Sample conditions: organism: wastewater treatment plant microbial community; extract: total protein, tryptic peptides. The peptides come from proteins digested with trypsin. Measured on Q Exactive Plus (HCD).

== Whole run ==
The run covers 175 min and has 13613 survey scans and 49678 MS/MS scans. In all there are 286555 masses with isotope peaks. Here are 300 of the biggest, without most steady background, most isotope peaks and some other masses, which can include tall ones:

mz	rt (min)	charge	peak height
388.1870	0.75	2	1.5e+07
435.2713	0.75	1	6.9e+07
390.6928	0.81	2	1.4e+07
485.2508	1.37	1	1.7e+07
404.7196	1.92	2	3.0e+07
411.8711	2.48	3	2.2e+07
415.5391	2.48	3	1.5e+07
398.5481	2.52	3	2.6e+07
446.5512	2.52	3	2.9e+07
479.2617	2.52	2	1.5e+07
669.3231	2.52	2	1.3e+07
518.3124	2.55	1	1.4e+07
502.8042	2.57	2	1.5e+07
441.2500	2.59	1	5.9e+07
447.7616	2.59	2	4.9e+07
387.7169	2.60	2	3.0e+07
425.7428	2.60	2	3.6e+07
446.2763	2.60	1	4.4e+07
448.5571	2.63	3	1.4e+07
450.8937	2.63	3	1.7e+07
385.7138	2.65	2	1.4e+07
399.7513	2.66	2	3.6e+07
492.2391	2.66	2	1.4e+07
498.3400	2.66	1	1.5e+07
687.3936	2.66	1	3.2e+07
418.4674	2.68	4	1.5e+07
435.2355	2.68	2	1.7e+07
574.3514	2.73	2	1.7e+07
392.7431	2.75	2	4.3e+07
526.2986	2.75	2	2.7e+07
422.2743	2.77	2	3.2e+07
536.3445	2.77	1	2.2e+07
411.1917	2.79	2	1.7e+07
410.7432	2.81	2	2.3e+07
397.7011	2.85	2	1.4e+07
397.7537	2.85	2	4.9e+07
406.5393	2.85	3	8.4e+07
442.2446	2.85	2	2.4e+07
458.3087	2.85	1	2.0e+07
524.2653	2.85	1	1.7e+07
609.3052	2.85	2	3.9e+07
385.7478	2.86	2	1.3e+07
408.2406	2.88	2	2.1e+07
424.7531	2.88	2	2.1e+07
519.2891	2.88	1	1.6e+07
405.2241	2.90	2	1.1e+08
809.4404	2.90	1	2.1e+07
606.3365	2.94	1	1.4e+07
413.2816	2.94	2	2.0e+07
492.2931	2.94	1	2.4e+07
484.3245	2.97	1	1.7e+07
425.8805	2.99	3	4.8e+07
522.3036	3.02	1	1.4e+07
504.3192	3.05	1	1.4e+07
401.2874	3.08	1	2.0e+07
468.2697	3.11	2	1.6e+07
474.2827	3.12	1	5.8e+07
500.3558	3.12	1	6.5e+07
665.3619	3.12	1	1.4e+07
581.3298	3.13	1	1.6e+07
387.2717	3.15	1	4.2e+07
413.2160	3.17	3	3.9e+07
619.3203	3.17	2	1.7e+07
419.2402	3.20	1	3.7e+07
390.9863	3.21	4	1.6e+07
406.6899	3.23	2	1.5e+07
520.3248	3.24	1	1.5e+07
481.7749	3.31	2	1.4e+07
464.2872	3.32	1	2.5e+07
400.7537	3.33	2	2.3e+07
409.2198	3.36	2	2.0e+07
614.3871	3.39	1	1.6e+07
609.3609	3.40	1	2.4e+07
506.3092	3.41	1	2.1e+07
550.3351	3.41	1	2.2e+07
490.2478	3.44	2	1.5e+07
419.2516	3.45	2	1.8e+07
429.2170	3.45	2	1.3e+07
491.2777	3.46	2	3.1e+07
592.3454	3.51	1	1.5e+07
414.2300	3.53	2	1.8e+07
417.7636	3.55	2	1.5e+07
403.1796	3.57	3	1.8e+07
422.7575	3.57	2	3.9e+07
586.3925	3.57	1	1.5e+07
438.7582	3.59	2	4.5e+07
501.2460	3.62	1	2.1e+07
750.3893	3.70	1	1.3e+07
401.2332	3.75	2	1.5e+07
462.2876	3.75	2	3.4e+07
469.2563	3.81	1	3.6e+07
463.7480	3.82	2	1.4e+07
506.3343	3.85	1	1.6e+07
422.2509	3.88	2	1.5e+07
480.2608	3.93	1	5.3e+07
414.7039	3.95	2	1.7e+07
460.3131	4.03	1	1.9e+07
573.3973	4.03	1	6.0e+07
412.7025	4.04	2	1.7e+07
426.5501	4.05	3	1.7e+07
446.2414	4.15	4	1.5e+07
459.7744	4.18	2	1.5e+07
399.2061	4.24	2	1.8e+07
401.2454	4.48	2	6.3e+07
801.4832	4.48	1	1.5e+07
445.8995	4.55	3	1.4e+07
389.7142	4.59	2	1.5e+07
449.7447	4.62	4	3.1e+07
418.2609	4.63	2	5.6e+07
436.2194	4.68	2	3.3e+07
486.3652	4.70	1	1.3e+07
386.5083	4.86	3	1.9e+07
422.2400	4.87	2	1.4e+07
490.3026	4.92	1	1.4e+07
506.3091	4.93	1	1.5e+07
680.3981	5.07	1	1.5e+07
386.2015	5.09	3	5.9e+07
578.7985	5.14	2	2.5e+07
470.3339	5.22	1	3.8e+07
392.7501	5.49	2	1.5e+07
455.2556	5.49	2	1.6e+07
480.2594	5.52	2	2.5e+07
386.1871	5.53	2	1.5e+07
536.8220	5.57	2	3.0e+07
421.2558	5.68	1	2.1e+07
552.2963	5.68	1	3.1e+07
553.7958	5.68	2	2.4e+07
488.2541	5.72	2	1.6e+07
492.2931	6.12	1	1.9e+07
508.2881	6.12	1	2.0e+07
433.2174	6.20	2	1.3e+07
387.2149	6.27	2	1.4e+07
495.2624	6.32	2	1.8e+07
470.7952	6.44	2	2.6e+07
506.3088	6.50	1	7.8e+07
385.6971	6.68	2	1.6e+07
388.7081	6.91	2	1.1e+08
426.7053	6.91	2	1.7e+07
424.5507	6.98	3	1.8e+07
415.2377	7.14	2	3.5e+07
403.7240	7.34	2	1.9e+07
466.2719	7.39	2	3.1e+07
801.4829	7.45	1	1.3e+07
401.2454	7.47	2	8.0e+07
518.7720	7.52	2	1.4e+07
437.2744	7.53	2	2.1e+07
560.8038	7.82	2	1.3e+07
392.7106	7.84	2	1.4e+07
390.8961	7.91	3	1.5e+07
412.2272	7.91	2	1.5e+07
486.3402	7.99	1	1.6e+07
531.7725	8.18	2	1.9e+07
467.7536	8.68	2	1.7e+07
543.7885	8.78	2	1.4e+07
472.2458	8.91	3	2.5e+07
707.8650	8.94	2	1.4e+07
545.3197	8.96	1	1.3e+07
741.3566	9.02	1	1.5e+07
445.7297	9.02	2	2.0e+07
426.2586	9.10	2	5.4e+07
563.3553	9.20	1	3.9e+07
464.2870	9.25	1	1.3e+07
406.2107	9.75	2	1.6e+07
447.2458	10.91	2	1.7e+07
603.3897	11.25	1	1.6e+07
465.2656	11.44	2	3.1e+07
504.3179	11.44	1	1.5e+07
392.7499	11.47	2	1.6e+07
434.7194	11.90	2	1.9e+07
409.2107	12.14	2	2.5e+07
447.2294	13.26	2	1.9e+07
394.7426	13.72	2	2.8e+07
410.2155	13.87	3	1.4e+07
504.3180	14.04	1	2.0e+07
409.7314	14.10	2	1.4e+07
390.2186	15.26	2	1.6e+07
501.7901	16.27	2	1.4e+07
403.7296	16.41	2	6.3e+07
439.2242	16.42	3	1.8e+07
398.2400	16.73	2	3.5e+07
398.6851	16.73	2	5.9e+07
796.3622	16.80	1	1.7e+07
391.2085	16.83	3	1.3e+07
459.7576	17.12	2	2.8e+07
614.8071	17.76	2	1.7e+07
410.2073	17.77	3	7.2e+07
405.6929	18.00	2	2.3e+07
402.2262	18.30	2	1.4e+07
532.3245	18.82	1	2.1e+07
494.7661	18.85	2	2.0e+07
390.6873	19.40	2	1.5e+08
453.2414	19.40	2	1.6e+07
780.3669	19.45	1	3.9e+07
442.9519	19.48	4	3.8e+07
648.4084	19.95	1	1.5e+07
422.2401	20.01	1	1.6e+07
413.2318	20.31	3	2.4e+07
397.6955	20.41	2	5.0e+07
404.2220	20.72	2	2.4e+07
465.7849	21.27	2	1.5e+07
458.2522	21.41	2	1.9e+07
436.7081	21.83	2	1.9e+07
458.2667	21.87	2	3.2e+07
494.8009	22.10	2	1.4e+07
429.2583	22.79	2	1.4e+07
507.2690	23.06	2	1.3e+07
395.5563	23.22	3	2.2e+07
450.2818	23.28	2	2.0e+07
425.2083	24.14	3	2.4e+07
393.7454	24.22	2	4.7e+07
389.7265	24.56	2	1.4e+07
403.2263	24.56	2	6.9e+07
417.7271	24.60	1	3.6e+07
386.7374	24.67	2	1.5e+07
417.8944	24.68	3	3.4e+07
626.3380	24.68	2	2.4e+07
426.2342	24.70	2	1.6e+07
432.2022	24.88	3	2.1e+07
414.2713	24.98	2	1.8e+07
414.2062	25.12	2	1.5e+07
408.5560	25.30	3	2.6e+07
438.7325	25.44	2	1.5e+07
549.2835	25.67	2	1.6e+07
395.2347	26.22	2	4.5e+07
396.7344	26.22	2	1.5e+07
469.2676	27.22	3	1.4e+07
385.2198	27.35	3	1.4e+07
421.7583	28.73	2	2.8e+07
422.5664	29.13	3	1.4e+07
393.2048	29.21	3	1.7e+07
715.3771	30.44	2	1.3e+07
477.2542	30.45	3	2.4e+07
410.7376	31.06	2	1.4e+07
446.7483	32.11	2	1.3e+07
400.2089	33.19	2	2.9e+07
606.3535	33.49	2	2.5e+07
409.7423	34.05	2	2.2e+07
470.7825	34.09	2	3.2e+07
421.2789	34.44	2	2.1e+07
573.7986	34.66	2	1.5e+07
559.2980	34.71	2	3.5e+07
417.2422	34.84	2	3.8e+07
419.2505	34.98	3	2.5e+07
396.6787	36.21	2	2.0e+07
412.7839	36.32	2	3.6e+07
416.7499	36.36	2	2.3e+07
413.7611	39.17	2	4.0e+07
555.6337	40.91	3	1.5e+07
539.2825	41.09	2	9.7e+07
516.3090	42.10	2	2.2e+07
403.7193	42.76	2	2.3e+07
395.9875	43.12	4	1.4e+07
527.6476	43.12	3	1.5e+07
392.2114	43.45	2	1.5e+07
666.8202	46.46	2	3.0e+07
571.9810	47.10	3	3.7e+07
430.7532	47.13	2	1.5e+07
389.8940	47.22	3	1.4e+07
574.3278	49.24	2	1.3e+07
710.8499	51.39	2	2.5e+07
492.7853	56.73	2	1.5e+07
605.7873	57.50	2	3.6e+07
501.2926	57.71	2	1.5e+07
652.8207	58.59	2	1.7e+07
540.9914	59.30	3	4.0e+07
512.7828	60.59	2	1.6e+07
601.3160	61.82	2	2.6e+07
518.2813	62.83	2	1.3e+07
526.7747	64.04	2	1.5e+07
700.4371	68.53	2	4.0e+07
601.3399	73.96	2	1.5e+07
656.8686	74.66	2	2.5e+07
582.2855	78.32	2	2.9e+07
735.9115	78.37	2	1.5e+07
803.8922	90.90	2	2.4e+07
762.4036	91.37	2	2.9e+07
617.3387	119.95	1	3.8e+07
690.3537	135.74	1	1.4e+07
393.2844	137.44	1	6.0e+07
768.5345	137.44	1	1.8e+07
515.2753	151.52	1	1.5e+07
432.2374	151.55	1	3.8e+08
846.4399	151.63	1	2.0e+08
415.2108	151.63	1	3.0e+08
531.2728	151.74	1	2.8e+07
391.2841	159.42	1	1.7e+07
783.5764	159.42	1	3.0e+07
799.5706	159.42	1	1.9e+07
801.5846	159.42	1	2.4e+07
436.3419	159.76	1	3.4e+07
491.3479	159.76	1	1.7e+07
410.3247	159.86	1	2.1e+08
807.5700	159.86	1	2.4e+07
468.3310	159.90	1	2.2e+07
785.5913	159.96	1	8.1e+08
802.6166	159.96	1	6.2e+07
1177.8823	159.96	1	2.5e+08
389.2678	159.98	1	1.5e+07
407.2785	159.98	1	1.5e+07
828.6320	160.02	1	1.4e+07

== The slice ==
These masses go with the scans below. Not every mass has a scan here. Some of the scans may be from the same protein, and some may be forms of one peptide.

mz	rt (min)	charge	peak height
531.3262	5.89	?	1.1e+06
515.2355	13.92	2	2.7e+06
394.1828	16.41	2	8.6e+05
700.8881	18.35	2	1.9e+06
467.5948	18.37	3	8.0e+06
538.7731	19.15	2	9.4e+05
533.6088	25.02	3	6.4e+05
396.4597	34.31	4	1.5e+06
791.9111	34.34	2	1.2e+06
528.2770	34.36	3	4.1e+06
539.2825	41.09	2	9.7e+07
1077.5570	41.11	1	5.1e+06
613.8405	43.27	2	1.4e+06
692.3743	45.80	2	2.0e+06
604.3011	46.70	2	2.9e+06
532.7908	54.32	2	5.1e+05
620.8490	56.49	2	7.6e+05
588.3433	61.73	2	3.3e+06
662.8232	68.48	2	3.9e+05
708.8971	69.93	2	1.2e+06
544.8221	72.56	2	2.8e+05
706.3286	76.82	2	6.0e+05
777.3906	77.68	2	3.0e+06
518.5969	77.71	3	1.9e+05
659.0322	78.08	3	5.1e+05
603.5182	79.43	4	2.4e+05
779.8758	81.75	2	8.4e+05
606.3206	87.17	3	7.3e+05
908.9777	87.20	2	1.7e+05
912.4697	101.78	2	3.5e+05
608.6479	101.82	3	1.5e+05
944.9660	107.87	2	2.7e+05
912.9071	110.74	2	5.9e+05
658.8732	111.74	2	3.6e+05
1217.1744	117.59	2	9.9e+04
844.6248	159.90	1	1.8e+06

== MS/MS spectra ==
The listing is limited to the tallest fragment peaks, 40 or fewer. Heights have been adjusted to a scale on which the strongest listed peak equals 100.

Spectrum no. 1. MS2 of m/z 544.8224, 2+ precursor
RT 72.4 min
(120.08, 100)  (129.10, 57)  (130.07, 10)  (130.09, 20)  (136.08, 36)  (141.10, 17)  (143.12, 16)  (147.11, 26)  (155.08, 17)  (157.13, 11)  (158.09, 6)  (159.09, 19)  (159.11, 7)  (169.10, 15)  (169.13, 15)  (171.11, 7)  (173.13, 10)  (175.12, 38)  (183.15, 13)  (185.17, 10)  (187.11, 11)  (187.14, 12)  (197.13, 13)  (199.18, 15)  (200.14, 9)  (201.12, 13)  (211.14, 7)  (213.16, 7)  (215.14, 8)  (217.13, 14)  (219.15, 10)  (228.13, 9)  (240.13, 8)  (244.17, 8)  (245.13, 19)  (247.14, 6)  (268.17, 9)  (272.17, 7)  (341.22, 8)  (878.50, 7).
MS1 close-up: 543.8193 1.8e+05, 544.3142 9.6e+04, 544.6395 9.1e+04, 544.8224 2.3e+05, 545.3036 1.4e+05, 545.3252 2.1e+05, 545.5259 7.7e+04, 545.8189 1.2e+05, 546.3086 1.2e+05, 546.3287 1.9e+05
Possible identities: {"IPGILYGLDK": "very likely, 90%"}
Ion assignments:
y1-H2O 129.10
y1-NH3 130.09
imm. Y 136.08
y1 147.11
a2 183.15
b2 211.14
b3 268.17
y8 878.50

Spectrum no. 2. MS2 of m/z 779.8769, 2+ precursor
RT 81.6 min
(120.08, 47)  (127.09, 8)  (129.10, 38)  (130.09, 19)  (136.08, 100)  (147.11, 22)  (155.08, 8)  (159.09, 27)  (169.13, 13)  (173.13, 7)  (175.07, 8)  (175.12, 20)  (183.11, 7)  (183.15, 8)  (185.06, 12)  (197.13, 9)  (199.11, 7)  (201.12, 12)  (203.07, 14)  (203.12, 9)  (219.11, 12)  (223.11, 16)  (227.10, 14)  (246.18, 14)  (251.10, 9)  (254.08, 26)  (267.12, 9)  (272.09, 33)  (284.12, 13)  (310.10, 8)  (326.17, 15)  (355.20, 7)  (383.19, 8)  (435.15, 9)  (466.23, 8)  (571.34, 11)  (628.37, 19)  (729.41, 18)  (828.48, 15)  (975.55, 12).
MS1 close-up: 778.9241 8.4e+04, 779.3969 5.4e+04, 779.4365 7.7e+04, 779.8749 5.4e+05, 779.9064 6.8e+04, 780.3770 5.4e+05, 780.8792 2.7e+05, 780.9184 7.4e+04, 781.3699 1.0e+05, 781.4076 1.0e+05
Possible identities: {"DSSYMFVTGPEVVK": "near certain, 99%"}
Ion assignments:
imm. F 120.08
int GP-CO 127.09
y1-H2O 129.10
y1-NH3 130.09
imm. Y 136.08
y1 147.11
int GP 155.08
int VT-CO 173.13
a2 175.07
int VT-H2O 183.11
b2-H2O 185.06
int PE-CO 199.11
int VT 201.12
b2 203.07
int PE 227.10
y2 246.18
b3-H2O 272.09
int GPE 284.12
int PEV 326.17
int VTGP 355.20
int GPEV 383.19
b4-H2O 435.15
y5 571.34
y6 628.37
y7 729.41
y8 828.48
y9 975.55

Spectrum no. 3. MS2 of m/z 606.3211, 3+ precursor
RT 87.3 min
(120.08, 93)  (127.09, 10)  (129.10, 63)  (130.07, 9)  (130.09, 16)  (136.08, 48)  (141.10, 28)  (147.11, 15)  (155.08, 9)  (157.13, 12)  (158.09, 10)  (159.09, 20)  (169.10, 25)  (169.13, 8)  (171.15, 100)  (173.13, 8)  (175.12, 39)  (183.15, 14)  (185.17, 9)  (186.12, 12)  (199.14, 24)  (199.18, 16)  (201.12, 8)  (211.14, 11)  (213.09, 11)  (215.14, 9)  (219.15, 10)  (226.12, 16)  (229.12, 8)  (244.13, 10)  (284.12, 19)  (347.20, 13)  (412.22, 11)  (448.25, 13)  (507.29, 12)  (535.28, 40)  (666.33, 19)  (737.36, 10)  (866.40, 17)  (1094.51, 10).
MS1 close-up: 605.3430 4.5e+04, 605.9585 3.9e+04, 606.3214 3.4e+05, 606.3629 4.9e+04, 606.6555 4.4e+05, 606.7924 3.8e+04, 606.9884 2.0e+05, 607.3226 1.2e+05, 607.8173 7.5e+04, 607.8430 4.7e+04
Possible identities: {"VVPADKLLDEAMSTATR": "near certain, 99%"}
Ion assignments:
y1-NH3 158.09
a2 171.15
y1 175.12
b2 199.14
int PAD 284.12
y3 347.20
int PADK 412.22
y4 448.25
y5 535.28
y6 666.33
y7 737.36
y8 866.40
y10 1094.51

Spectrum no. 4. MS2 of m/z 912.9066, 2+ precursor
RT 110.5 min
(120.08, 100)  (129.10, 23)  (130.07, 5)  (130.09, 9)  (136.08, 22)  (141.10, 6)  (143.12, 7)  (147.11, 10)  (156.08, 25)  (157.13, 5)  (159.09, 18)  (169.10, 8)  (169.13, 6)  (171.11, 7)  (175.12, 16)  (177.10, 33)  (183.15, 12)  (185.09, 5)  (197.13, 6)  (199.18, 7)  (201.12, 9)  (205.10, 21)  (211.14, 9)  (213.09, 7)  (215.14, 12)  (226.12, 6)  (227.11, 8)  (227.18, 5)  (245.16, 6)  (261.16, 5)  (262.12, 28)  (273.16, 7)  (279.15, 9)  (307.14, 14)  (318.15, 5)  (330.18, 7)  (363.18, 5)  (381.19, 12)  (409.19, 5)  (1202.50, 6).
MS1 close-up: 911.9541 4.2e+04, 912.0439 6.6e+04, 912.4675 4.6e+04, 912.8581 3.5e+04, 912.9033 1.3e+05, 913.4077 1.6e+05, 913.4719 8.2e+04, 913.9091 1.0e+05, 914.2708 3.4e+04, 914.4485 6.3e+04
Possible identities: {"GFGFITPDDGSEDLFAH": "likely, 80%"}
Ion assignments:
imm. F 120.08
y1 156.08
a2 177.10
int PD-CO 185.09
int IT-H2O 197.13
b2 205.10
int PD 213.09
int IT 215.14
y2 227.11
int FI 261.16
b3 262.12
a4 381.19
b4 409.19
y11 1202.50

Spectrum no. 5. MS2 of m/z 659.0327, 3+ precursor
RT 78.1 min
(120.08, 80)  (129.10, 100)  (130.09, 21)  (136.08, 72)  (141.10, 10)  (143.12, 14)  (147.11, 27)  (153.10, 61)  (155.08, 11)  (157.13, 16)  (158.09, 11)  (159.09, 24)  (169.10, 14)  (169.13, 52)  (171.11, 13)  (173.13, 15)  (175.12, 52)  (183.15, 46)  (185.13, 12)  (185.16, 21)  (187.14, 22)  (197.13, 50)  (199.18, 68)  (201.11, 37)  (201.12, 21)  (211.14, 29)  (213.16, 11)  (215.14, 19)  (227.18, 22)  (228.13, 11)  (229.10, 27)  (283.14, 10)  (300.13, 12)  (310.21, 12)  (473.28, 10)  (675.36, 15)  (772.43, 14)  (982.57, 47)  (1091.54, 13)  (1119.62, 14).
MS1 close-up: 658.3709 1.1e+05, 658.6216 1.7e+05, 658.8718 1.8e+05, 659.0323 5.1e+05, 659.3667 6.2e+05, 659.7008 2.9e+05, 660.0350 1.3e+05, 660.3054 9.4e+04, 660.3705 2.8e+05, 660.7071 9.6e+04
Possible identities: {"VPMAGSTIVHPIIGELGAGR": "very likely, 90%"}
Ion assignments:
y1-NH3 158.09
a2 169.13
y1 175.12
b2 197.13
y5 473.28
y8 772.43
y10 982.57
y11 1119.62

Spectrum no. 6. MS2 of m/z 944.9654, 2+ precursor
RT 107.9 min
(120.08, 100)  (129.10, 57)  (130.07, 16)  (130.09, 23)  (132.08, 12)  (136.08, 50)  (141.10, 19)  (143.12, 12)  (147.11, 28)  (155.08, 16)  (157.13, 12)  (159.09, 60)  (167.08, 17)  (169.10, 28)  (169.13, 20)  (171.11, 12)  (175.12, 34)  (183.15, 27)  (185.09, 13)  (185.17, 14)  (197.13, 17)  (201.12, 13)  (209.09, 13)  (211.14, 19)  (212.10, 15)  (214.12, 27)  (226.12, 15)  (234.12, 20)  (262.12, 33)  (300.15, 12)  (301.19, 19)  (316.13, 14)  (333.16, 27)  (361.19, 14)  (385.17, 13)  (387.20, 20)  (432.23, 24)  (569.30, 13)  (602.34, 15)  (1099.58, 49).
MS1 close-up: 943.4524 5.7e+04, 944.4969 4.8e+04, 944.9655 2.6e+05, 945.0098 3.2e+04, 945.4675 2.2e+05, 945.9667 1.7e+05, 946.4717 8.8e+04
Possible identities: {"GDVNFAWPSAEIAVMGPK": "very likely, 90%"}
Ion assignments:
imm. F 120.08
y1-H2O 129.10
y1-NH3 130.09
y1 147.11
imm. W 159.09
y3 301.19
int NFA 333.16
int VNF 361.19
int PSAE 385.17
y4 432.23
int PSAEIA 569.30
y6 602.34
y11 1099.58

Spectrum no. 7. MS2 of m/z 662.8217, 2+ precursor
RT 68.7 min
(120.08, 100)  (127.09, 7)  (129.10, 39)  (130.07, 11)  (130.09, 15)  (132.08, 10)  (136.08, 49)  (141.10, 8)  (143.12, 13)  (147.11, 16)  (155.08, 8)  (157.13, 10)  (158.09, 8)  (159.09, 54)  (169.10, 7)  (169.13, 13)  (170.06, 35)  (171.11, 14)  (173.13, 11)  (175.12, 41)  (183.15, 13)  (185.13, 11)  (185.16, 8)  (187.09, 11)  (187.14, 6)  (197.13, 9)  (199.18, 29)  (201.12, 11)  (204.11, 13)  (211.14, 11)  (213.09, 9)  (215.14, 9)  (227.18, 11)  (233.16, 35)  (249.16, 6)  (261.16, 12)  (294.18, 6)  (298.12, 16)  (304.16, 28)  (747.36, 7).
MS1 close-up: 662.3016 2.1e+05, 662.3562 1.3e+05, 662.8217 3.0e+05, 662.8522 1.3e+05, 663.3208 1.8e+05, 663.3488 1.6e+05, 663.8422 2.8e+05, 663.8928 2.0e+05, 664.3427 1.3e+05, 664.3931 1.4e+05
Possible identities: {"LFGGPDAGGQMFK": "toss-up, 45%"}
Ion assignments:
imm. F 120.08
y1-H2O 129.10
y1-NH3 130.09
y1 147.11
a2 233.16
b2 261.16
y2 294.18

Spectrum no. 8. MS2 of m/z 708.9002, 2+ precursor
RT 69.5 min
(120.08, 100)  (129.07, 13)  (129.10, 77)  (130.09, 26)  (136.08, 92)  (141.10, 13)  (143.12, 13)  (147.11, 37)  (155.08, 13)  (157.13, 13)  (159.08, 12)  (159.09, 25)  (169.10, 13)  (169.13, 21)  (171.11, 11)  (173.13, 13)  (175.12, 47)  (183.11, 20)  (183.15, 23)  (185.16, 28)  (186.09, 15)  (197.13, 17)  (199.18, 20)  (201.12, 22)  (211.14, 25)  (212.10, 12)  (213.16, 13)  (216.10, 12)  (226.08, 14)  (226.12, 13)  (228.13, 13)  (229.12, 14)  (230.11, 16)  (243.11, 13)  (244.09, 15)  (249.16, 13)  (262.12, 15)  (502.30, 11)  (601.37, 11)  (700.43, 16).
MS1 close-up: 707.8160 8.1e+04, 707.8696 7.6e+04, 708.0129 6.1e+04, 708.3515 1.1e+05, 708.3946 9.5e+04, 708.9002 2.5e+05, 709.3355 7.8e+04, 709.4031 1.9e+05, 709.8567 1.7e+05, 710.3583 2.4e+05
Possible identities: {"IDQNFVVVNAGLK": "very likely, 90%"}
Ion assignments:
imm. F 120.08
y1-H2O 129.10
y1-NH3 130.09
y1 147.11
a2 201.12
b2 229.12
int NAG 243.11
y5 502.30
y6 601.37
y7 700.43

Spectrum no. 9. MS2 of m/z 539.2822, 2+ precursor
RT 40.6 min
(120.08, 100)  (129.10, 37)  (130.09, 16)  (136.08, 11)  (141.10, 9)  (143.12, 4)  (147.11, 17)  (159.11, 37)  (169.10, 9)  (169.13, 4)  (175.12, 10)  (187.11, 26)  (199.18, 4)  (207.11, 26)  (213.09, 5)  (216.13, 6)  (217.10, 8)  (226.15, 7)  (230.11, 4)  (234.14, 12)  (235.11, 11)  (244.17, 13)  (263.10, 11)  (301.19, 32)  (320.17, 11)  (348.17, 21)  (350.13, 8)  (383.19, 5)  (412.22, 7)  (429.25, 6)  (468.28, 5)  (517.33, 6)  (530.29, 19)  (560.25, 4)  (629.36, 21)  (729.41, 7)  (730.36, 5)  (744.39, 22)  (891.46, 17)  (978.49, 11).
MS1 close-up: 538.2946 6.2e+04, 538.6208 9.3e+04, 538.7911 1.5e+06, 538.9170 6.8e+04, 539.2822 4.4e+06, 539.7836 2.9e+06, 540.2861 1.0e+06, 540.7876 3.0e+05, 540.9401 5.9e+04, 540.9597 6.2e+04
Possible identities: {"VSFDVTQGPK": "near certain, 99%"}
Ion assignments:
imm. F 120.08
y1-H2O 129.10
y1-NH3 130.09
y1 147.11
a2 159.11
b2-H2O 169.10
b2 187.11
int SF-CO 207.11
int SF-H2O 217.10
y2-H2O 226.15
int TQ 230.11
int SF 235.11
y2 244.17
int FD 263.10
y3 301.19
int SFD 350.13
y4-NH3 412.22
y4 429.25
y5 530.29
y6 629.36
y7 744.39
y8 891.46
y9 978.49

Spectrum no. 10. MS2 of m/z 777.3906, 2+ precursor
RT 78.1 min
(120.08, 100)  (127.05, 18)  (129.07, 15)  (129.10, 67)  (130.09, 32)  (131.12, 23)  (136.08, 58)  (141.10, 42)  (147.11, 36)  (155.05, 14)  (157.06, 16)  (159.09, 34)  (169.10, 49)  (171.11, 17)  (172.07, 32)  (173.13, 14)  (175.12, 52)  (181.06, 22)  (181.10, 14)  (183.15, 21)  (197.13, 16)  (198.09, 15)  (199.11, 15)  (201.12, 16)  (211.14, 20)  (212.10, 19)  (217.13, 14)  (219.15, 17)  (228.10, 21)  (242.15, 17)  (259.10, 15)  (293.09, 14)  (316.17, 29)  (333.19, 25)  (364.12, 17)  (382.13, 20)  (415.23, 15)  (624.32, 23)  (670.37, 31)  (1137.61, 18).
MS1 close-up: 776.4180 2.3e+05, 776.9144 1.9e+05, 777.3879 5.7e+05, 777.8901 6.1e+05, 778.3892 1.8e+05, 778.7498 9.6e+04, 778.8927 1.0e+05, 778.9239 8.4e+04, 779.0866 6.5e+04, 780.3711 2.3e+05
Possible identities: {"GNSSAPAFVVYQWK": "very likely, 90%"}
Ion assignments:
imm. F 120.08
y1-H2O 129.10
y1-NH3 130.09
imm. Y 136.08
y1 147.11
b2-NH3 155.05
imm. W 159.09
b2 172.07
b3 259.10
y2-NH3 316.17
y2 333.19
int PAFV 415.23
y4 624.32
y9 1137.61

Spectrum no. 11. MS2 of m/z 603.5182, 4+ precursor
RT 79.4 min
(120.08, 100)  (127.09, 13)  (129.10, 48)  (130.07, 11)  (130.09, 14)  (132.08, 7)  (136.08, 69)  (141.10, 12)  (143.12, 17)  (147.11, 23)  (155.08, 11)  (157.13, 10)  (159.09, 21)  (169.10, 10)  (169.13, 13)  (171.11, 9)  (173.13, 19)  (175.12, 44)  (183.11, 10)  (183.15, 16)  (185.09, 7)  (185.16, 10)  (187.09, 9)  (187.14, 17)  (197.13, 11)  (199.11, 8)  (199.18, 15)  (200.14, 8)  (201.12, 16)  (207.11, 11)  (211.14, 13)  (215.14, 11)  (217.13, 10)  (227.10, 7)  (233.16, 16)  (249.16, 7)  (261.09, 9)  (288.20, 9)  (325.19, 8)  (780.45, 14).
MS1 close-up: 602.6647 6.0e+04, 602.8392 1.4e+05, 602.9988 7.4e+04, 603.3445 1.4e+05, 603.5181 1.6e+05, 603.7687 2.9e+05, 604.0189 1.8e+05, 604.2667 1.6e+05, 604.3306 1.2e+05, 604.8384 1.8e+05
Possible identities: {"GQHGMGAAMMEMMMHGGAGHLIR": "toss-up, 60%"}
Ion assignments:
y1 175.12
y2 288.20
y6-NH3++ 325.19
y8 780.45

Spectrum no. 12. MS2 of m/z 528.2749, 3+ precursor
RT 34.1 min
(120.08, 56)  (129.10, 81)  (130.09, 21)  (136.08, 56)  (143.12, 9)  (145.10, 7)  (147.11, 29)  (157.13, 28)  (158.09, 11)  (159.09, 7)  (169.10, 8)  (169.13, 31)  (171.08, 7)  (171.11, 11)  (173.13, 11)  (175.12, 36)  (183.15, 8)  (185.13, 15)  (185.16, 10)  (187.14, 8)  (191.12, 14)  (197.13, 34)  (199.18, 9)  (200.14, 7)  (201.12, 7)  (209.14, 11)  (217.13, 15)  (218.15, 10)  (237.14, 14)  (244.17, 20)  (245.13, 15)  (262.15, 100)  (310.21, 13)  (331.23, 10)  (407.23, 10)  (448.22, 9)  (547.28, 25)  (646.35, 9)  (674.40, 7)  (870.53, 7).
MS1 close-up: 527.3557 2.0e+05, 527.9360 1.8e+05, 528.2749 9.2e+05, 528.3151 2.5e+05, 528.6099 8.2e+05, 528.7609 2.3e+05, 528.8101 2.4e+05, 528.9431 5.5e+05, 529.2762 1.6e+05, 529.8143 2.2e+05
Possible identities: {"KRPFYNMVVADSR": "very likely, 90%"}
Ion assignments:
imm. F 120.08
imm. Y 136.08
y1-NH3 158.09
y1 175.12
y2-NH3 245.13
y2 262.15
y4 448.22
y5 547.28
y6 646.35

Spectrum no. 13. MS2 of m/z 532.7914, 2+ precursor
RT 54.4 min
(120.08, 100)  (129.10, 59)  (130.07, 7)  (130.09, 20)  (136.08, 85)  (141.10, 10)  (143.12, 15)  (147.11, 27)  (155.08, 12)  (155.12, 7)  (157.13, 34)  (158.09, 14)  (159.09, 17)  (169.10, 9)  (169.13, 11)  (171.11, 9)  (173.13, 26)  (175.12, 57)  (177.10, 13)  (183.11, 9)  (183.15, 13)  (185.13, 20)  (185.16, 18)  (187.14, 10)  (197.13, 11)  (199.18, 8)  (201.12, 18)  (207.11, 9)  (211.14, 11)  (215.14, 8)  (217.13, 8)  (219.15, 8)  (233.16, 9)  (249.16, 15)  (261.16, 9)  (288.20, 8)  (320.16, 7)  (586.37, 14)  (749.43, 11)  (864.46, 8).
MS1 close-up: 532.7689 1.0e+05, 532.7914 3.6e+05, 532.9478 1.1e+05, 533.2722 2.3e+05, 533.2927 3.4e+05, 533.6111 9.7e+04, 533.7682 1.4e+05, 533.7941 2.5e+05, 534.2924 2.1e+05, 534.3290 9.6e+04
Possible identities: {"ISDYGLQLR": "near certain, 99%"}
Ion assignments:
imm. Y 136.08
y1-NH3 158.09
a2 173.13
y1 175.12
b2-H2O 183.11
b2 201.12
y2 288.20
y5 586.37
y6 749.43
y7 864.46

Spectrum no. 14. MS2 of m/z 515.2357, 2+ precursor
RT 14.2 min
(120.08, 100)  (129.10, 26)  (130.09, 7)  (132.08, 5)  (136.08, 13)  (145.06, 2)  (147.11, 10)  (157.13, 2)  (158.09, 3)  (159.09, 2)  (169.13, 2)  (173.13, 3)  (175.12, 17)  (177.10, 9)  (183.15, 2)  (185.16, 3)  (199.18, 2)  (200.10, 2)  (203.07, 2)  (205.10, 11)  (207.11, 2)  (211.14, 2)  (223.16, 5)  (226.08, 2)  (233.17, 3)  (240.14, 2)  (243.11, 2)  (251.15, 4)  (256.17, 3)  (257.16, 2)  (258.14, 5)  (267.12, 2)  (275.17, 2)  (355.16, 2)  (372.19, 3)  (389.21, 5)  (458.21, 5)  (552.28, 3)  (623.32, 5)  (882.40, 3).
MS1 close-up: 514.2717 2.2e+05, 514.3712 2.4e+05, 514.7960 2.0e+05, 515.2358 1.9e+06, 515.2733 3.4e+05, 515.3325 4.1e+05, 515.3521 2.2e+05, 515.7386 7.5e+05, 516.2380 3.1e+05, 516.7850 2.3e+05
Possible identities: {"FGSDAYNQK": "near certain, 99%"}
Ion assignments:
imm. F 120.08
y1-H2O 129.10
y1-NH3 130.09
imm. Y 136.08
int GS 145.06
y1 147.11
a2 177.10
int SD 203.07
b2 205.10
int NQ 243.11
y2-H2O 257.16
y2-NH3 258.14
y2 275.17
y3-NH3 372.19
y3 389.21
y4 552.28
y5 623.32
y8 882.40

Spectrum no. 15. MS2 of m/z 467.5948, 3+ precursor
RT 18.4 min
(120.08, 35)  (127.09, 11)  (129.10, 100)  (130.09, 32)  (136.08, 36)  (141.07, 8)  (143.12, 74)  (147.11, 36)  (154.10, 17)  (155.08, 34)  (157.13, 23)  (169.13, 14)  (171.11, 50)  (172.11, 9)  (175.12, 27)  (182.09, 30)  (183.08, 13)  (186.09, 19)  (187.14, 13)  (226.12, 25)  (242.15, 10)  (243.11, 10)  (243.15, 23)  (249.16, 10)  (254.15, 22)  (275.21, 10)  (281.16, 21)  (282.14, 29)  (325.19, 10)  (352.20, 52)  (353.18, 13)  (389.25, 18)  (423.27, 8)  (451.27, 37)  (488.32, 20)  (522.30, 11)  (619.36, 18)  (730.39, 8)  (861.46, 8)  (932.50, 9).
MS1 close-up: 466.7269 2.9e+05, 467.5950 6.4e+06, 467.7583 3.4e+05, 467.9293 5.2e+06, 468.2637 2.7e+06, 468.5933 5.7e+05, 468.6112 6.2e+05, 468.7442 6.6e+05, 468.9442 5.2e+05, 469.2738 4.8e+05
Possible identities: {"QAVAVANQMVNKK": "near certain, 99%"}
Ion assignments:
y1-H2O 129.10
y1-NH3 130.09
y1 147.11
a2 172.11
b2-H2O 182.09
b2-NH3 183.08
int AVA 242.15
y2 275.21
b3-H2O 281.16
b3-NH3 282.14
b4-H2O 352.20
b4-NH3 353.18
y3 389.25
b5-H2O 451.27
y4 488.32
b6-H2O 522.30
y5 619.36
y6-NH3 730.39
y7 861.46
y8 932.50

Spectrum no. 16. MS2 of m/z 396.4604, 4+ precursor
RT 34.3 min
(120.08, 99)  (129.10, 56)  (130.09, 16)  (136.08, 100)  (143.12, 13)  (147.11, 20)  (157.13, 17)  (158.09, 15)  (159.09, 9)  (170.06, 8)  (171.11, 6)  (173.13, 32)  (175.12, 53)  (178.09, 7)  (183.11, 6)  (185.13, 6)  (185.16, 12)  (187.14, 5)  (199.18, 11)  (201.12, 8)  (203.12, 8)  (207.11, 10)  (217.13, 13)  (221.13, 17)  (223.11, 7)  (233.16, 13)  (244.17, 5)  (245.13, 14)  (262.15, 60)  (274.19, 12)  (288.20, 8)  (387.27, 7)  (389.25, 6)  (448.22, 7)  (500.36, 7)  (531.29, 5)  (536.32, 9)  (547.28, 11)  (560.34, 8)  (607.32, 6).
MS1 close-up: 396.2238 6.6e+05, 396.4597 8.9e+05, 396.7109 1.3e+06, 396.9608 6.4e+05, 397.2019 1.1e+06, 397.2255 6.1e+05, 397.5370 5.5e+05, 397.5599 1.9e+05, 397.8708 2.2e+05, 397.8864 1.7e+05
The same neutral mass as scan 12, in a different charge state and at about the same time. The peaks in common include scan 12's y1, y2, y4 and y5.
Possible identities: {"KRPFYNMVVADSR": "very likely, 90%"}
Ion assignments:
imm. F 120.08
imm. Y 136.08
int VA-CO 143.12
y1-NH3 158.09
int VA 171.11
y1 175.12
y2-NH3 245.13
y2 262.15
y4 448.22
y5 547.28

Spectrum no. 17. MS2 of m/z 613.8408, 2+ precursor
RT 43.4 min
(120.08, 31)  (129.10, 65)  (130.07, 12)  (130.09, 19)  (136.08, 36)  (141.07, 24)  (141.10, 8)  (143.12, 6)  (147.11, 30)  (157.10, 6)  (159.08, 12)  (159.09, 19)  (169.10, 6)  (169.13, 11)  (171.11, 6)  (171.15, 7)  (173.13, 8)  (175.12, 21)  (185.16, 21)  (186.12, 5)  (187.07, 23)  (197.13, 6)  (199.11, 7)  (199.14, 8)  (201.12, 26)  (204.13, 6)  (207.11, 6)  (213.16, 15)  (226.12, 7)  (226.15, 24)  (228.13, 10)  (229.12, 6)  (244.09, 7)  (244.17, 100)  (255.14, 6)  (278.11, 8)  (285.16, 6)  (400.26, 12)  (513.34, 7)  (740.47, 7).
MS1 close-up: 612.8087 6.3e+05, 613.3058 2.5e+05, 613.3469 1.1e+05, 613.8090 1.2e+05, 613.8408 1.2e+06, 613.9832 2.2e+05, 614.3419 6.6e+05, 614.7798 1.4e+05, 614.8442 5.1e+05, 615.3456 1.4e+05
Possible identities: {"ADGSGVQVIGVPK": "near certain, 99%"}
Ion assignments:
y1-H2O 129.10
y1-NH3 130.09
y1 147.11
a2 159.08
b2 187.07
y2-H2O 226.15
b3 244.09
y2 244.17
int GVQ 285.16
y4 400.26
y5 513.34
y7 740.47

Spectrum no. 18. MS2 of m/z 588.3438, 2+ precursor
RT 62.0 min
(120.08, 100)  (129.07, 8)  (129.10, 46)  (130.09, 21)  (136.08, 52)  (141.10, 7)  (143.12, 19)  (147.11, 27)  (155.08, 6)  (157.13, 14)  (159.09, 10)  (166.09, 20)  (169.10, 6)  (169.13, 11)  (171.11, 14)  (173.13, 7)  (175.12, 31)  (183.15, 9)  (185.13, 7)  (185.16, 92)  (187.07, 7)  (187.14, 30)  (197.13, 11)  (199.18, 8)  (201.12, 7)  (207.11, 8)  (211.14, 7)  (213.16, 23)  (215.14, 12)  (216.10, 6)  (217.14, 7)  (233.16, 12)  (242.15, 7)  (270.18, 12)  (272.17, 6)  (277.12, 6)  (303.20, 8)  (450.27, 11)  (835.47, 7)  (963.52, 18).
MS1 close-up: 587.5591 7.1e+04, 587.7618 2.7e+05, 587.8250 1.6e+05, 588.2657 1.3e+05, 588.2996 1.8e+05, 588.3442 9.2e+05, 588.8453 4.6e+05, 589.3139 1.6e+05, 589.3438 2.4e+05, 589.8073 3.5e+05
Possible identities: {"VLGAGNTLFGVK": "near certain, 99%"}
Ion assignments:
imm. F 120.08
int GA 129.07
y1-H2O 129.10
y1-NH3 130.09
int LG-CO 143.12
y1 147.11
int LG 171.11
a2 185.16
int TL-CO 187.14
int TL-H2O 197.13
b2 213.16
int TL 215.14
int NT 216.10
int LGA 242.15
b3 270.18
y3 303.20
y4 450.27
y8 835.47
y10 963.52

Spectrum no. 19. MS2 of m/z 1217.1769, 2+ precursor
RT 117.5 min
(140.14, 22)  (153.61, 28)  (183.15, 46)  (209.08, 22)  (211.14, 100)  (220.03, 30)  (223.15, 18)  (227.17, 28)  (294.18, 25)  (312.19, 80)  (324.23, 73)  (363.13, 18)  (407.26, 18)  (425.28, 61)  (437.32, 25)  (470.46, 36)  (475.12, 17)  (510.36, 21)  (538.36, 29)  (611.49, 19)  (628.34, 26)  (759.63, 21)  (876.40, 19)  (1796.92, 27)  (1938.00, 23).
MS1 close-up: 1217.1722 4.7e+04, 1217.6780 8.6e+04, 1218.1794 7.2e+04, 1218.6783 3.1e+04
Possible identities: {"TPLLIVPPLINGYEVADLQPDR": "toss-up, 60%"}
Ion assignments:
b3-H2O 294.18
b3 312.19
int PLL 324.23
b4-H2O 407.26
b4 425.28
int PLLI 437.32
a5 510.36
b5 538.36
y5 628.34
y16 1796.92

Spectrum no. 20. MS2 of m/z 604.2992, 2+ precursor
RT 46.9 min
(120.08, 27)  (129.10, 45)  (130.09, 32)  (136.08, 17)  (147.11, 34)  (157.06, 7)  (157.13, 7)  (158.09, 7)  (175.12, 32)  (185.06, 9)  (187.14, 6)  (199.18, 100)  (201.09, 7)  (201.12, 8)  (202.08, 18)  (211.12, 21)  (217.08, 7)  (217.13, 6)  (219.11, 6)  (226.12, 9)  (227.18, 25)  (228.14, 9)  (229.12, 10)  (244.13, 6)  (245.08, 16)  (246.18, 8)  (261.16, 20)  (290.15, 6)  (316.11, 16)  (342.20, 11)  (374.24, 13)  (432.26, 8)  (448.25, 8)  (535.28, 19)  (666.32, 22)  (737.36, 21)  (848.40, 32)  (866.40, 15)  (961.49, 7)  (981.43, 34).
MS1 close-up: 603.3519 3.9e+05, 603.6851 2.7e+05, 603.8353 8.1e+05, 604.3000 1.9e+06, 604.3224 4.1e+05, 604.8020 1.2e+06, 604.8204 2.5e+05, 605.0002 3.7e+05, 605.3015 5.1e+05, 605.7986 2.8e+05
Against scan 3, the neutral mass is about 609.36 Da lighter. The peaks in common include that scan's y1, y4, y5, y6, y7 and y8.
Possible identities: {"LLDEAMSTATR": "very likely, 90%"}
Ion assignments:
y1-NH3 158.09
y1 175.12
a2 199.18
int EA 201.09
int LD-CO 201.12
int DE-CO 217.08
b2 227.18
int LD 229.12
int DE 245.08
int DEA 316.11
b3 342.20
y4 448.25
y5 535.28
y6 666.32
y7 737.36
y8 866.40
y9 981.43

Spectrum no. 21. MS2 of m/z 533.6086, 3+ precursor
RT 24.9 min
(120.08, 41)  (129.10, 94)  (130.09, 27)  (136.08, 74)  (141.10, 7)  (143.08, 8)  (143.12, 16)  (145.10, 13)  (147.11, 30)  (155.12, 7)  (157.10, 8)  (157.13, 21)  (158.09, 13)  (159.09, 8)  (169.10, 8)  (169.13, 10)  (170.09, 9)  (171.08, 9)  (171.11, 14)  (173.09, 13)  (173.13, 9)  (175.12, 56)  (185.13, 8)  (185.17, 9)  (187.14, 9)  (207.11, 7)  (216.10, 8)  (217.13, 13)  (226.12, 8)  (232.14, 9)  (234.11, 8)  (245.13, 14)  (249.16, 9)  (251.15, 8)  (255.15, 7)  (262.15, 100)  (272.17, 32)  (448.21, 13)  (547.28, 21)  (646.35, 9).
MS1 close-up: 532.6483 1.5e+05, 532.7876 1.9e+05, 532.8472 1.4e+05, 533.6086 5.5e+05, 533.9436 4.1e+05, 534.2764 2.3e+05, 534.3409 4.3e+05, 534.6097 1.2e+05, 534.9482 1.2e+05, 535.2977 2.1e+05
Against scan 16, the neutral mass is about 15.99 Da heavier. The peaks in common include scan 16's y1, y2, y4 and y5.
Possible identities: {"KRPFYNM[Oxidation]VVADSR": "very likely, 90%"}
Ion assignments:
imm. F 120.08
imm. Y 136.08
int VA-CO 143.12
y1-NH3 158.09
int VA 171.11
y1 175.12
y4-NH3++ 216.10
y2-NH3 245.13
y2 262.15
y4 448.21
y5 547.28
y6 646.35

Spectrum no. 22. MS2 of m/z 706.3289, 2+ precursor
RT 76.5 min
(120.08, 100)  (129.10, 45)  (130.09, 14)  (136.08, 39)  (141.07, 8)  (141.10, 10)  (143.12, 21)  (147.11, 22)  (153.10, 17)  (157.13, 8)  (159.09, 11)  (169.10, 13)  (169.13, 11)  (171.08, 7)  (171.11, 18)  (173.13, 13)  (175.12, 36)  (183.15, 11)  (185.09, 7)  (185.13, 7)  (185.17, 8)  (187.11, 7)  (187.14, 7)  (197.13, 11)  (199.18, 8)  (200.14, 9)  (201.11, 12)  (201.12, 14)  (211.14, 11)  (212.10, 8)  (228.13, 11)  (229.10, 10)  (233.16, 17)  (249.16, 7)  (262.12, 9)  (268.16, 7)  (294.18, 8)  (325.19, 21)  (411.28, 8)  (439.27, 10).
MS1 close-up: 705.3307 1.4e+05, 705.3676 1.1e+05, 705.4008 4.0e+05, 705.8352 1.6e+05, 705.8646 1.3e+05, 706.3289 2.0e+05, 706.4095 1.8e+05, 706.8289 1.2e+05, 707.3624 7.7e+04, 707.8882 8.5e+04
Possible identities: {"VADDGDFFELQR": "toss-up, 60%"}
Ion assignments:
imm. F 120.08
a2 143.12
b2-H2O 153.10
b2 171.11
y1 175.12

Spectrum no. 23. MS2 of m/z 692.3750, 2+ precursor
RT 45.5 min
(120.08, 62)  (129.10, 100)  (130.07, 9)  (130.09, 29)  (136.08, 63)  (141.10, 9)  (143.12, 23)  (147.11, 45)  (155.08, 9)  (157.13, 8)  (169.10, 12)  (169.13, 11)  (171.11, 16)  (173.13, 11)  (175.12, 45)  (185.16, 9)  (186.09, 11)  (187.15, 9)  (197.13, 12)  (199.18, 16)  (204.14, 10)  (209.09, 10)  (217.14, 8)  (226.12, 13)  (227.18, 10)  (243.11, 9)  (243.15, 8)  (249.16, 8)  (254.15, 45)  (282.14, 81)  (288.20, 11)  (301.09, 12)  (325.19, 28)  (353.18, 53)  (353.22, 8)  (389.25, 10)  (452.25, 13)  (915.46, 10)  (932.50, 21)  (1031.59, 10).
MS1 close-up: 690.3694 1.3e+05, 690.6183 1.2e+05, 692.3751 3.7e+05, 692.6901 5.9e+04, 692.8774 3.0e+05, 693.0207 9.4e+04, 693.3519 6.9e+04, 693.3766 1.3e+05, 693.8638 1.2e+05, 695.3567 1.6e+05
Against scan 15, this peptide measures about 17.03 Da lighter. Recurring here: scan 15's y1, y3 and y8.
Possible identities: {"[Gln->pyro-Glu]-QAVAVANQMVNKK": "very likely, 90%"}
Ion assignments:
y1-H2O 129.10
y1-NH3 130.09
y1 147.11
a2 155.08
a3 254.15
b3 282.14
a4 325.19
b4 353.18
y3 389.25
b5 452.25
y8-NH3 915.46
y8 932.50

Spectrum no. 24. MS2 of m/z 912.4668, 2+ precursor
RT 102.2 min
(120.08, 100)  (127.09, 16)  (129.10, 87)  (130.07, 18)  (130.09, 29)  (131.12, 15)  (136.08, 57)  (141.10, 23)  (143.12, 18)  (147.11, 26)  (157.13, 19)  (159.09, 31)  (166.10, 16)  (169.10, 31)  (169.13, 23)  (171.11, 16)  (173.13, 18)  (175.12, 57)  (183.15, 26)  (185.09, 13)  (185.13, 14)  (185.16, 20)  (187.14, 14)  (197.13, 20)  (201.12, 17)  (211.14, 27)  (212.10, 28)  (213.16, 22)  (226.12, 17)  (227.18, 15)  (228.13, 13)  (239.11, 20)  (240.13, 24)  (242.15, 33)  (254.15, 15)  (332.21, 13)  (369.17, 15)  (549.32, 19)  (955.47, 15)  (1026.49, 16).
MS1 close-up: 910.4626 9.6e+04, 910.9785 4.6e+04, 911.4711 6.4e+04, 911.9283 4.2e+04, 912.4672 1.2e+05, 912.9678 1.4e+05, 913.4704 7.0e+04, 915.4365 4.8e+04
Possible identities: {"IQEGVASLAGYADVFQR": "very likely, 90%"}
Ion assignments:
imm. F 120.08
imm. Y 136.08
y1 175.12
int GVA 228.13
b2 242.15
y4 549.32
y8 955.47
y9 1026.49

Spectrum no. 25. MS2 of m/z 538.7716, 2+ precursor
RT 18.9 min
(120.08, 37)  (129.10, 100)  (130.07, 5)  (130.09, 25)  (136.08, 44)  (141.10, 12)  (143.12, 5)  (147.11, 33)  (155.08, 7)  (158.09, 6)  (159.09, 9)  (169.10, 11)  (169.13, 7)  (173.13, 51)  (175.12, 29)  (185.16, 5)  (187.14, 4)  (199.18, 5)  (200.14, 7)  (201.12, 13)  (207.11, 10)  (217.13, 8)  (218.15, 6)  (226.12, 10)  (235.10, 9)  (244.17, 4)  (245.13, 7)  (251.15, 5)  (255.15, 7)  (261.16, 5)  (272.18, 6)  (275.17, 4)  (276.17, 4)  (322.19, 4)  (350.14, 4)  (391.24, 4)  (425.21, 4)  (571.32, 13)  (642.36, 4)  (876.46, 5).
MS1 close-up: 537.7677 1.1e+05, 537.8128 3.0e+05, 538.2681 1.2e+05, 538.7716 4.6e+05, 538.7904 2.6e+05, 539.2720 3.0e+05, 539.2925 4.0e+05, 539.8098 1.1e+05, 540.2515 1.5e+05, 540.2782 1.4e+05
Possible identities: {"KGNSGEVETR": "toss-up, 60%"}
Ion assignments:
y1-NH3 158.09
b2-NH3 169.10
y1 175.12
a3 272.18
y2 276.17

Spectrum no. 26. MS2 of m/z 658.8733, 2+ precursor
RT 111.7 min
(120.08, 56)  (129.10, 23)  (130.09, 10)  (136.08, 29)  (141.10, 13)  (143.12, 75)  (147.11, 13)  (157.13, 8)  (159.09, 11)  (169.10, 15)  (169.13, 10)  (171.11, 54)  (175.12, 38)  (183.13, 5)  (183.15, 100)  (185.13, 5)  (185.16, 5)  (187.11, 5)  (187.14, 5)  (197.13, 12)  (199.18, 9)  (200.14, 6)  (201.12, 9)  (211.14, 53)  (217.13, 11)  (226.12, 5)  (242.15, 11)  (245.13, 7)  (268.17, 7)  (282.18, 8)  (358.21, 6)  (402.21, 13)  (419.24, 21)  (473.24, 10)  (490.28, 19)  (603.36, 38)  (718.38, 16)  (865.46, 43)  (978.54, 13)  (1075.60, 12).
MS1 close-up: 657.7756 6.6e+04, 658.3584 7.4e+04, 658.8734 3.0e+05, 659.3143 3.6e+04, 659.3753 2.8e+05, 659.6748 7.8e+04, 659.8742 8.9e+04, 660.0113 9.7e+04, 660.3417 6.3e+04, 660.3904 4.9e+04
Possible identities: {"GLAPLFDLAPFR": "near certain, 99%"}
Ion assignments:
imm. F 120.08
int AP-CO 141.10
a2 143.12
int LA-CO 157.13
int AP 169.10
b2 171.11
y1 175.12
int PL-CO 183.15
int LA 185.13
int PL 211.14
int PF-CO 217.13
b3 242.15
int PF 245.13
int LAP 282.18
int PLF 358.21
y3-NH3 402.21
y3 419.24
int PLFD 473.24
y4 490.28
y5 603.36
y6 718.38
y7 865.46
y8 978.54
y9 1075.60

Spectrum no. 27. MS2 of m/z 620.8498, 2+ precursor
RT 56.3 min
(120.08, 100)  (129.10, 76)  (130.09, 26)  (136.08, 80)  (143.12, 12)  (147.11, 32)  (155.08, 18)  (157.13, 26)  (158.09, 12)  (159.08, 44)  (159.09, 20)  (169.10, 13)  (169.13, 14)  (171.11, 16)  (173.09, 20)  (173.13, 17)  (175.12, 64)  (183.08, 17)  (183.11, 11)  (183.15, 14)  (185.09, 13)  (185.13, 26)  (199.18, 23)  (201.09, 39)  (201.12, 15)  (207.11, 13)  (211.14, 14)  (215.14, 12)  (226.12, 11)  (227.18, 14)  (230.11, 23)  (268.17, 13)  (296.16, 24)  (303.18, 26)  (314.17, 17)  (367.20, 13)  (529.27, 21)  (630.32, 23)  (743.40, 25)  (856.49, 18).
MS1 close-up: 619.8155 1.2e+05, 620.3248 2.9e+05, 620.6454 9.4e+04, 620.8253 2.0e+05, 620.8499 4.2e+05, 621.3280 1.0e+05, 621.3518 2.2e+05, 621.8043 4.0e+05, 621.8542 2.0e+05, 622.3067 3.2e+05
Possible identities: {"EALALLTPEQR": "near certain, 99%"}
Ion assignments:
y1-NH3 158.09
a2 173.09
y1 175.12
b2-H2O 183.08
b2 201.09
b3-H2O 296.16
y2 303.18
b3 314.17
b4-H2O 367.20
y4 529.27
y5 630.32
y6 743.40
y7 856.49

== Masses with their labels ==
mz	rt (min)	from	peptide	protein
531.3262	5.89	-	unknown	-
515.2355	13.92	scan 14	FGSDAYNQK	a variant or close relative of OmpA family protein (A0ABX1U007)
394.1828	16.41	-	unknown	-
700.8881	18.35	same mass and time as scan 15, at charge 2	QAVAVANQMVNKK	Leucine-, isoleucine-, valine-, threonine-, and alanine-binding protein (A0A080M2C1)
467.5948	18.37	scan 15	QAVAVANQMVNKK	Leucine-, isoleucine-, valine-, threonine-, and alanine-binding protein (A0A080M2C1)
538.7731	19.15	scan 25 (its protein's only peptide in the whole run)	KGNSGEVETR (uncertain)	bamE, if the peptide is right (rests on one peptide)
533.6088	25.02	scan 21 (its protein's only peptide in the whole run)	KRPFYNM[Oxidation]VVADSR	rpsP (rests on one peptide)
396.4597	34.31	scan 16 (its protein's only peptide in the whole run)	KRPFYNMVVADSR	rpsP (rests on one peptide)
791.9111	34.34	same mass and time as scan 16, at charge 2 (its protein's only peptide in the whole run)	KRPFYNMVVADSR	rpsP (rests on one peptide)
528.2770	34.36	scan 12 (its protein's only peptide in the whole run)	KRPFYNMVVADSR	rpsP (rests on one peptide)
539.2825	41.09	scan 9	VSFDVTQGPK	Cold shock-like protein CspA (A0A0S3AGH0)
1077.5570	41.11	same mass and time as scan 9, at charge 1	VSFDVTQGPK	Cold shock-like protein CspA (A0A0S3AGH0)
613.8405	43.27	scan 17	ADGSGVQVIGVPK	pfp
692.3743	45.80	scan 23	[Gln->pyro-Glu]-QAVAVANQMVNKK	Leucine-, isoleucine-, valine-, threonine-, and alanine-binding protein (A0A080M2C1)
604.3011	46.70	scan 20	LLDEAMSTATR	Enoyl-CoA hydratase (A0ABX1TUQ8)
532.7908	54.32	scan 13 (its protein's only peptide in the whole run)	ISDYGLQLR	rpsD (rests on one peptide)
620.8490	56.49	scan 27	EALALLTPEQR	Periplasmic heavy metal sensor (D8PIK3)
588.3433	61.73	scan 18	VLGAGNTLFGVK	pfp
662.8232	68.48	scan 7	LFGGPDAGGQMFK (only a guess)	Poly(3-hydroxyalkanoate) polymerase subunit PhaC (A0A6A7RVW5), if the peptide is right
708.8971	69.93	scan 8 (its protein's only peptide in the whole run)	IDQNFVVVNAGLK	30S ribosomal protein S1 (A0ABX1TV81) (rests on one peptide)
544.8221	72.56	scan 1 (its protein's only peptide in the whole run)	IPGILYGLDK	rplY (rests on one peptide)
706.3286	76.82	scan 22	VADDGDFFELQR (uncertain)	a variant or close relative of Propionyl-CoA carboxylase beta chain (A0A5S4EMJ3), if the peptide is right
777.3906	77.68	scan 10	GNSSAPAFVVYQWK	Leucine-, isoleucine-, valine-, threonine-, and alanine-binding protein (A0A080M2C1)
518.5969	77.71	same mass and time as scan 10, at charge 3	GNSSAPAFVVYQWK	Leucine-, isoleucine-, valine-, threonine-, and alanine-binding protein (A0A080M2C1)
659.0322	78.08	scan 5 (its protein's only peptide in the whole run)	VPMAGSTIVHPIIGELGAGR	rpsE (rests on one peptide)
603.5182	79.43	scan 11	GQHGMGAAMMEMMMHGGAGHLIR (uncertain)	Periplasmic heavy metal sensor (D8PIK3), if the peptide is right
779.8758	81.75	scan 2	DSSYMFVTGPEVVK	Propionyl-CoA carboxylase beta chain (A0A5S4EMJ3)
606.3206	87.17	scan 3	VVPADKLLDEAMSTATR	Enoyl-CoA hydratase (A0ABX1TUQ8)
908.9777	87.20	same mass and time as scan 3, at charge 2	VVPADKLLDEAMSTATR	Enoyl-CoA hydratase (A0ABX1TUQ8)
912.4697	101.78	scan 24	IQEGVASLAGYADVFQR	Propionyl-CoA carboxylase beta chain (A0A5S4EMJ3)
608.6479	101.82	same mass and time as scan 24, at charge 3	IQEGVASLAGYADVFQR	Propionyl-CoA carboxylase beta chain (A0A5S4EMJ3)
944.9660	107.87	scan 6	GDVNFAWPSAEIAVMGPK	Propionyl-CoA carboxylase beta chain (A0A5S4EMJ3)
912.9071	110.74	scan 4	GFGFITPDDGSEDLFAH (uncertain)	Cold shock-like protein CspA (A0A0S3AGH0), if the peptide is right
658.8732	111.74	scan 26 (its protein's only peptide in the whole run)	GLAPLFDLAPFR	FAS1-like dehydratase domain-containing protein (A0A080LTL9) (rests on one peptide)
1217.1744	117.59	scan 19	TPLLIVPPLINGYEVADLQPDR (uncertain)	Poly(3-hydroxyalkanoate) polymerase subunit PhaC (A0A6A7RVW5), if the peptide is right
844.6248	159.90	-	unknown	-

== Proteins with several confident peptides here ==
- Scans 2, 6 and 24: 3 peptides of Propionyl-CoA carboxylase beta chain (ACCUM_4113, A0A5S4EMJ3, Candidatus Accumulibacter). These scans cover residues 133-149, 186-199 and 416-433 of its 510 residues. Scan 22 may belong here too.
- Scans 3 and 20: 2 peptides of Enoyl-CoA hydratase (E4Q23_09340, A0ABX1TUQ8, Candidatus Accumulibacter). These scans cover residues 180-196 of its 251 residues.
- Scans 10, 15 and 23: 2 peptides of Leucine-, isoleucine-, valine-, threonine-, and alanine-binding protein (braC_2, A0A080M2C1, Candidatus Accumulibacter). These scans cover residues 78-90 and 343-356 of its 365 residues.
- Scans 17 and 18: 2 peptides of Pyrophosphate--fructose 6-phosphate 1-phosphotransferase (pfp, A0A080LTU9, Candidatus Accumulibacter). These scans cover residues 112-123 and 207-219 of its 568 residues.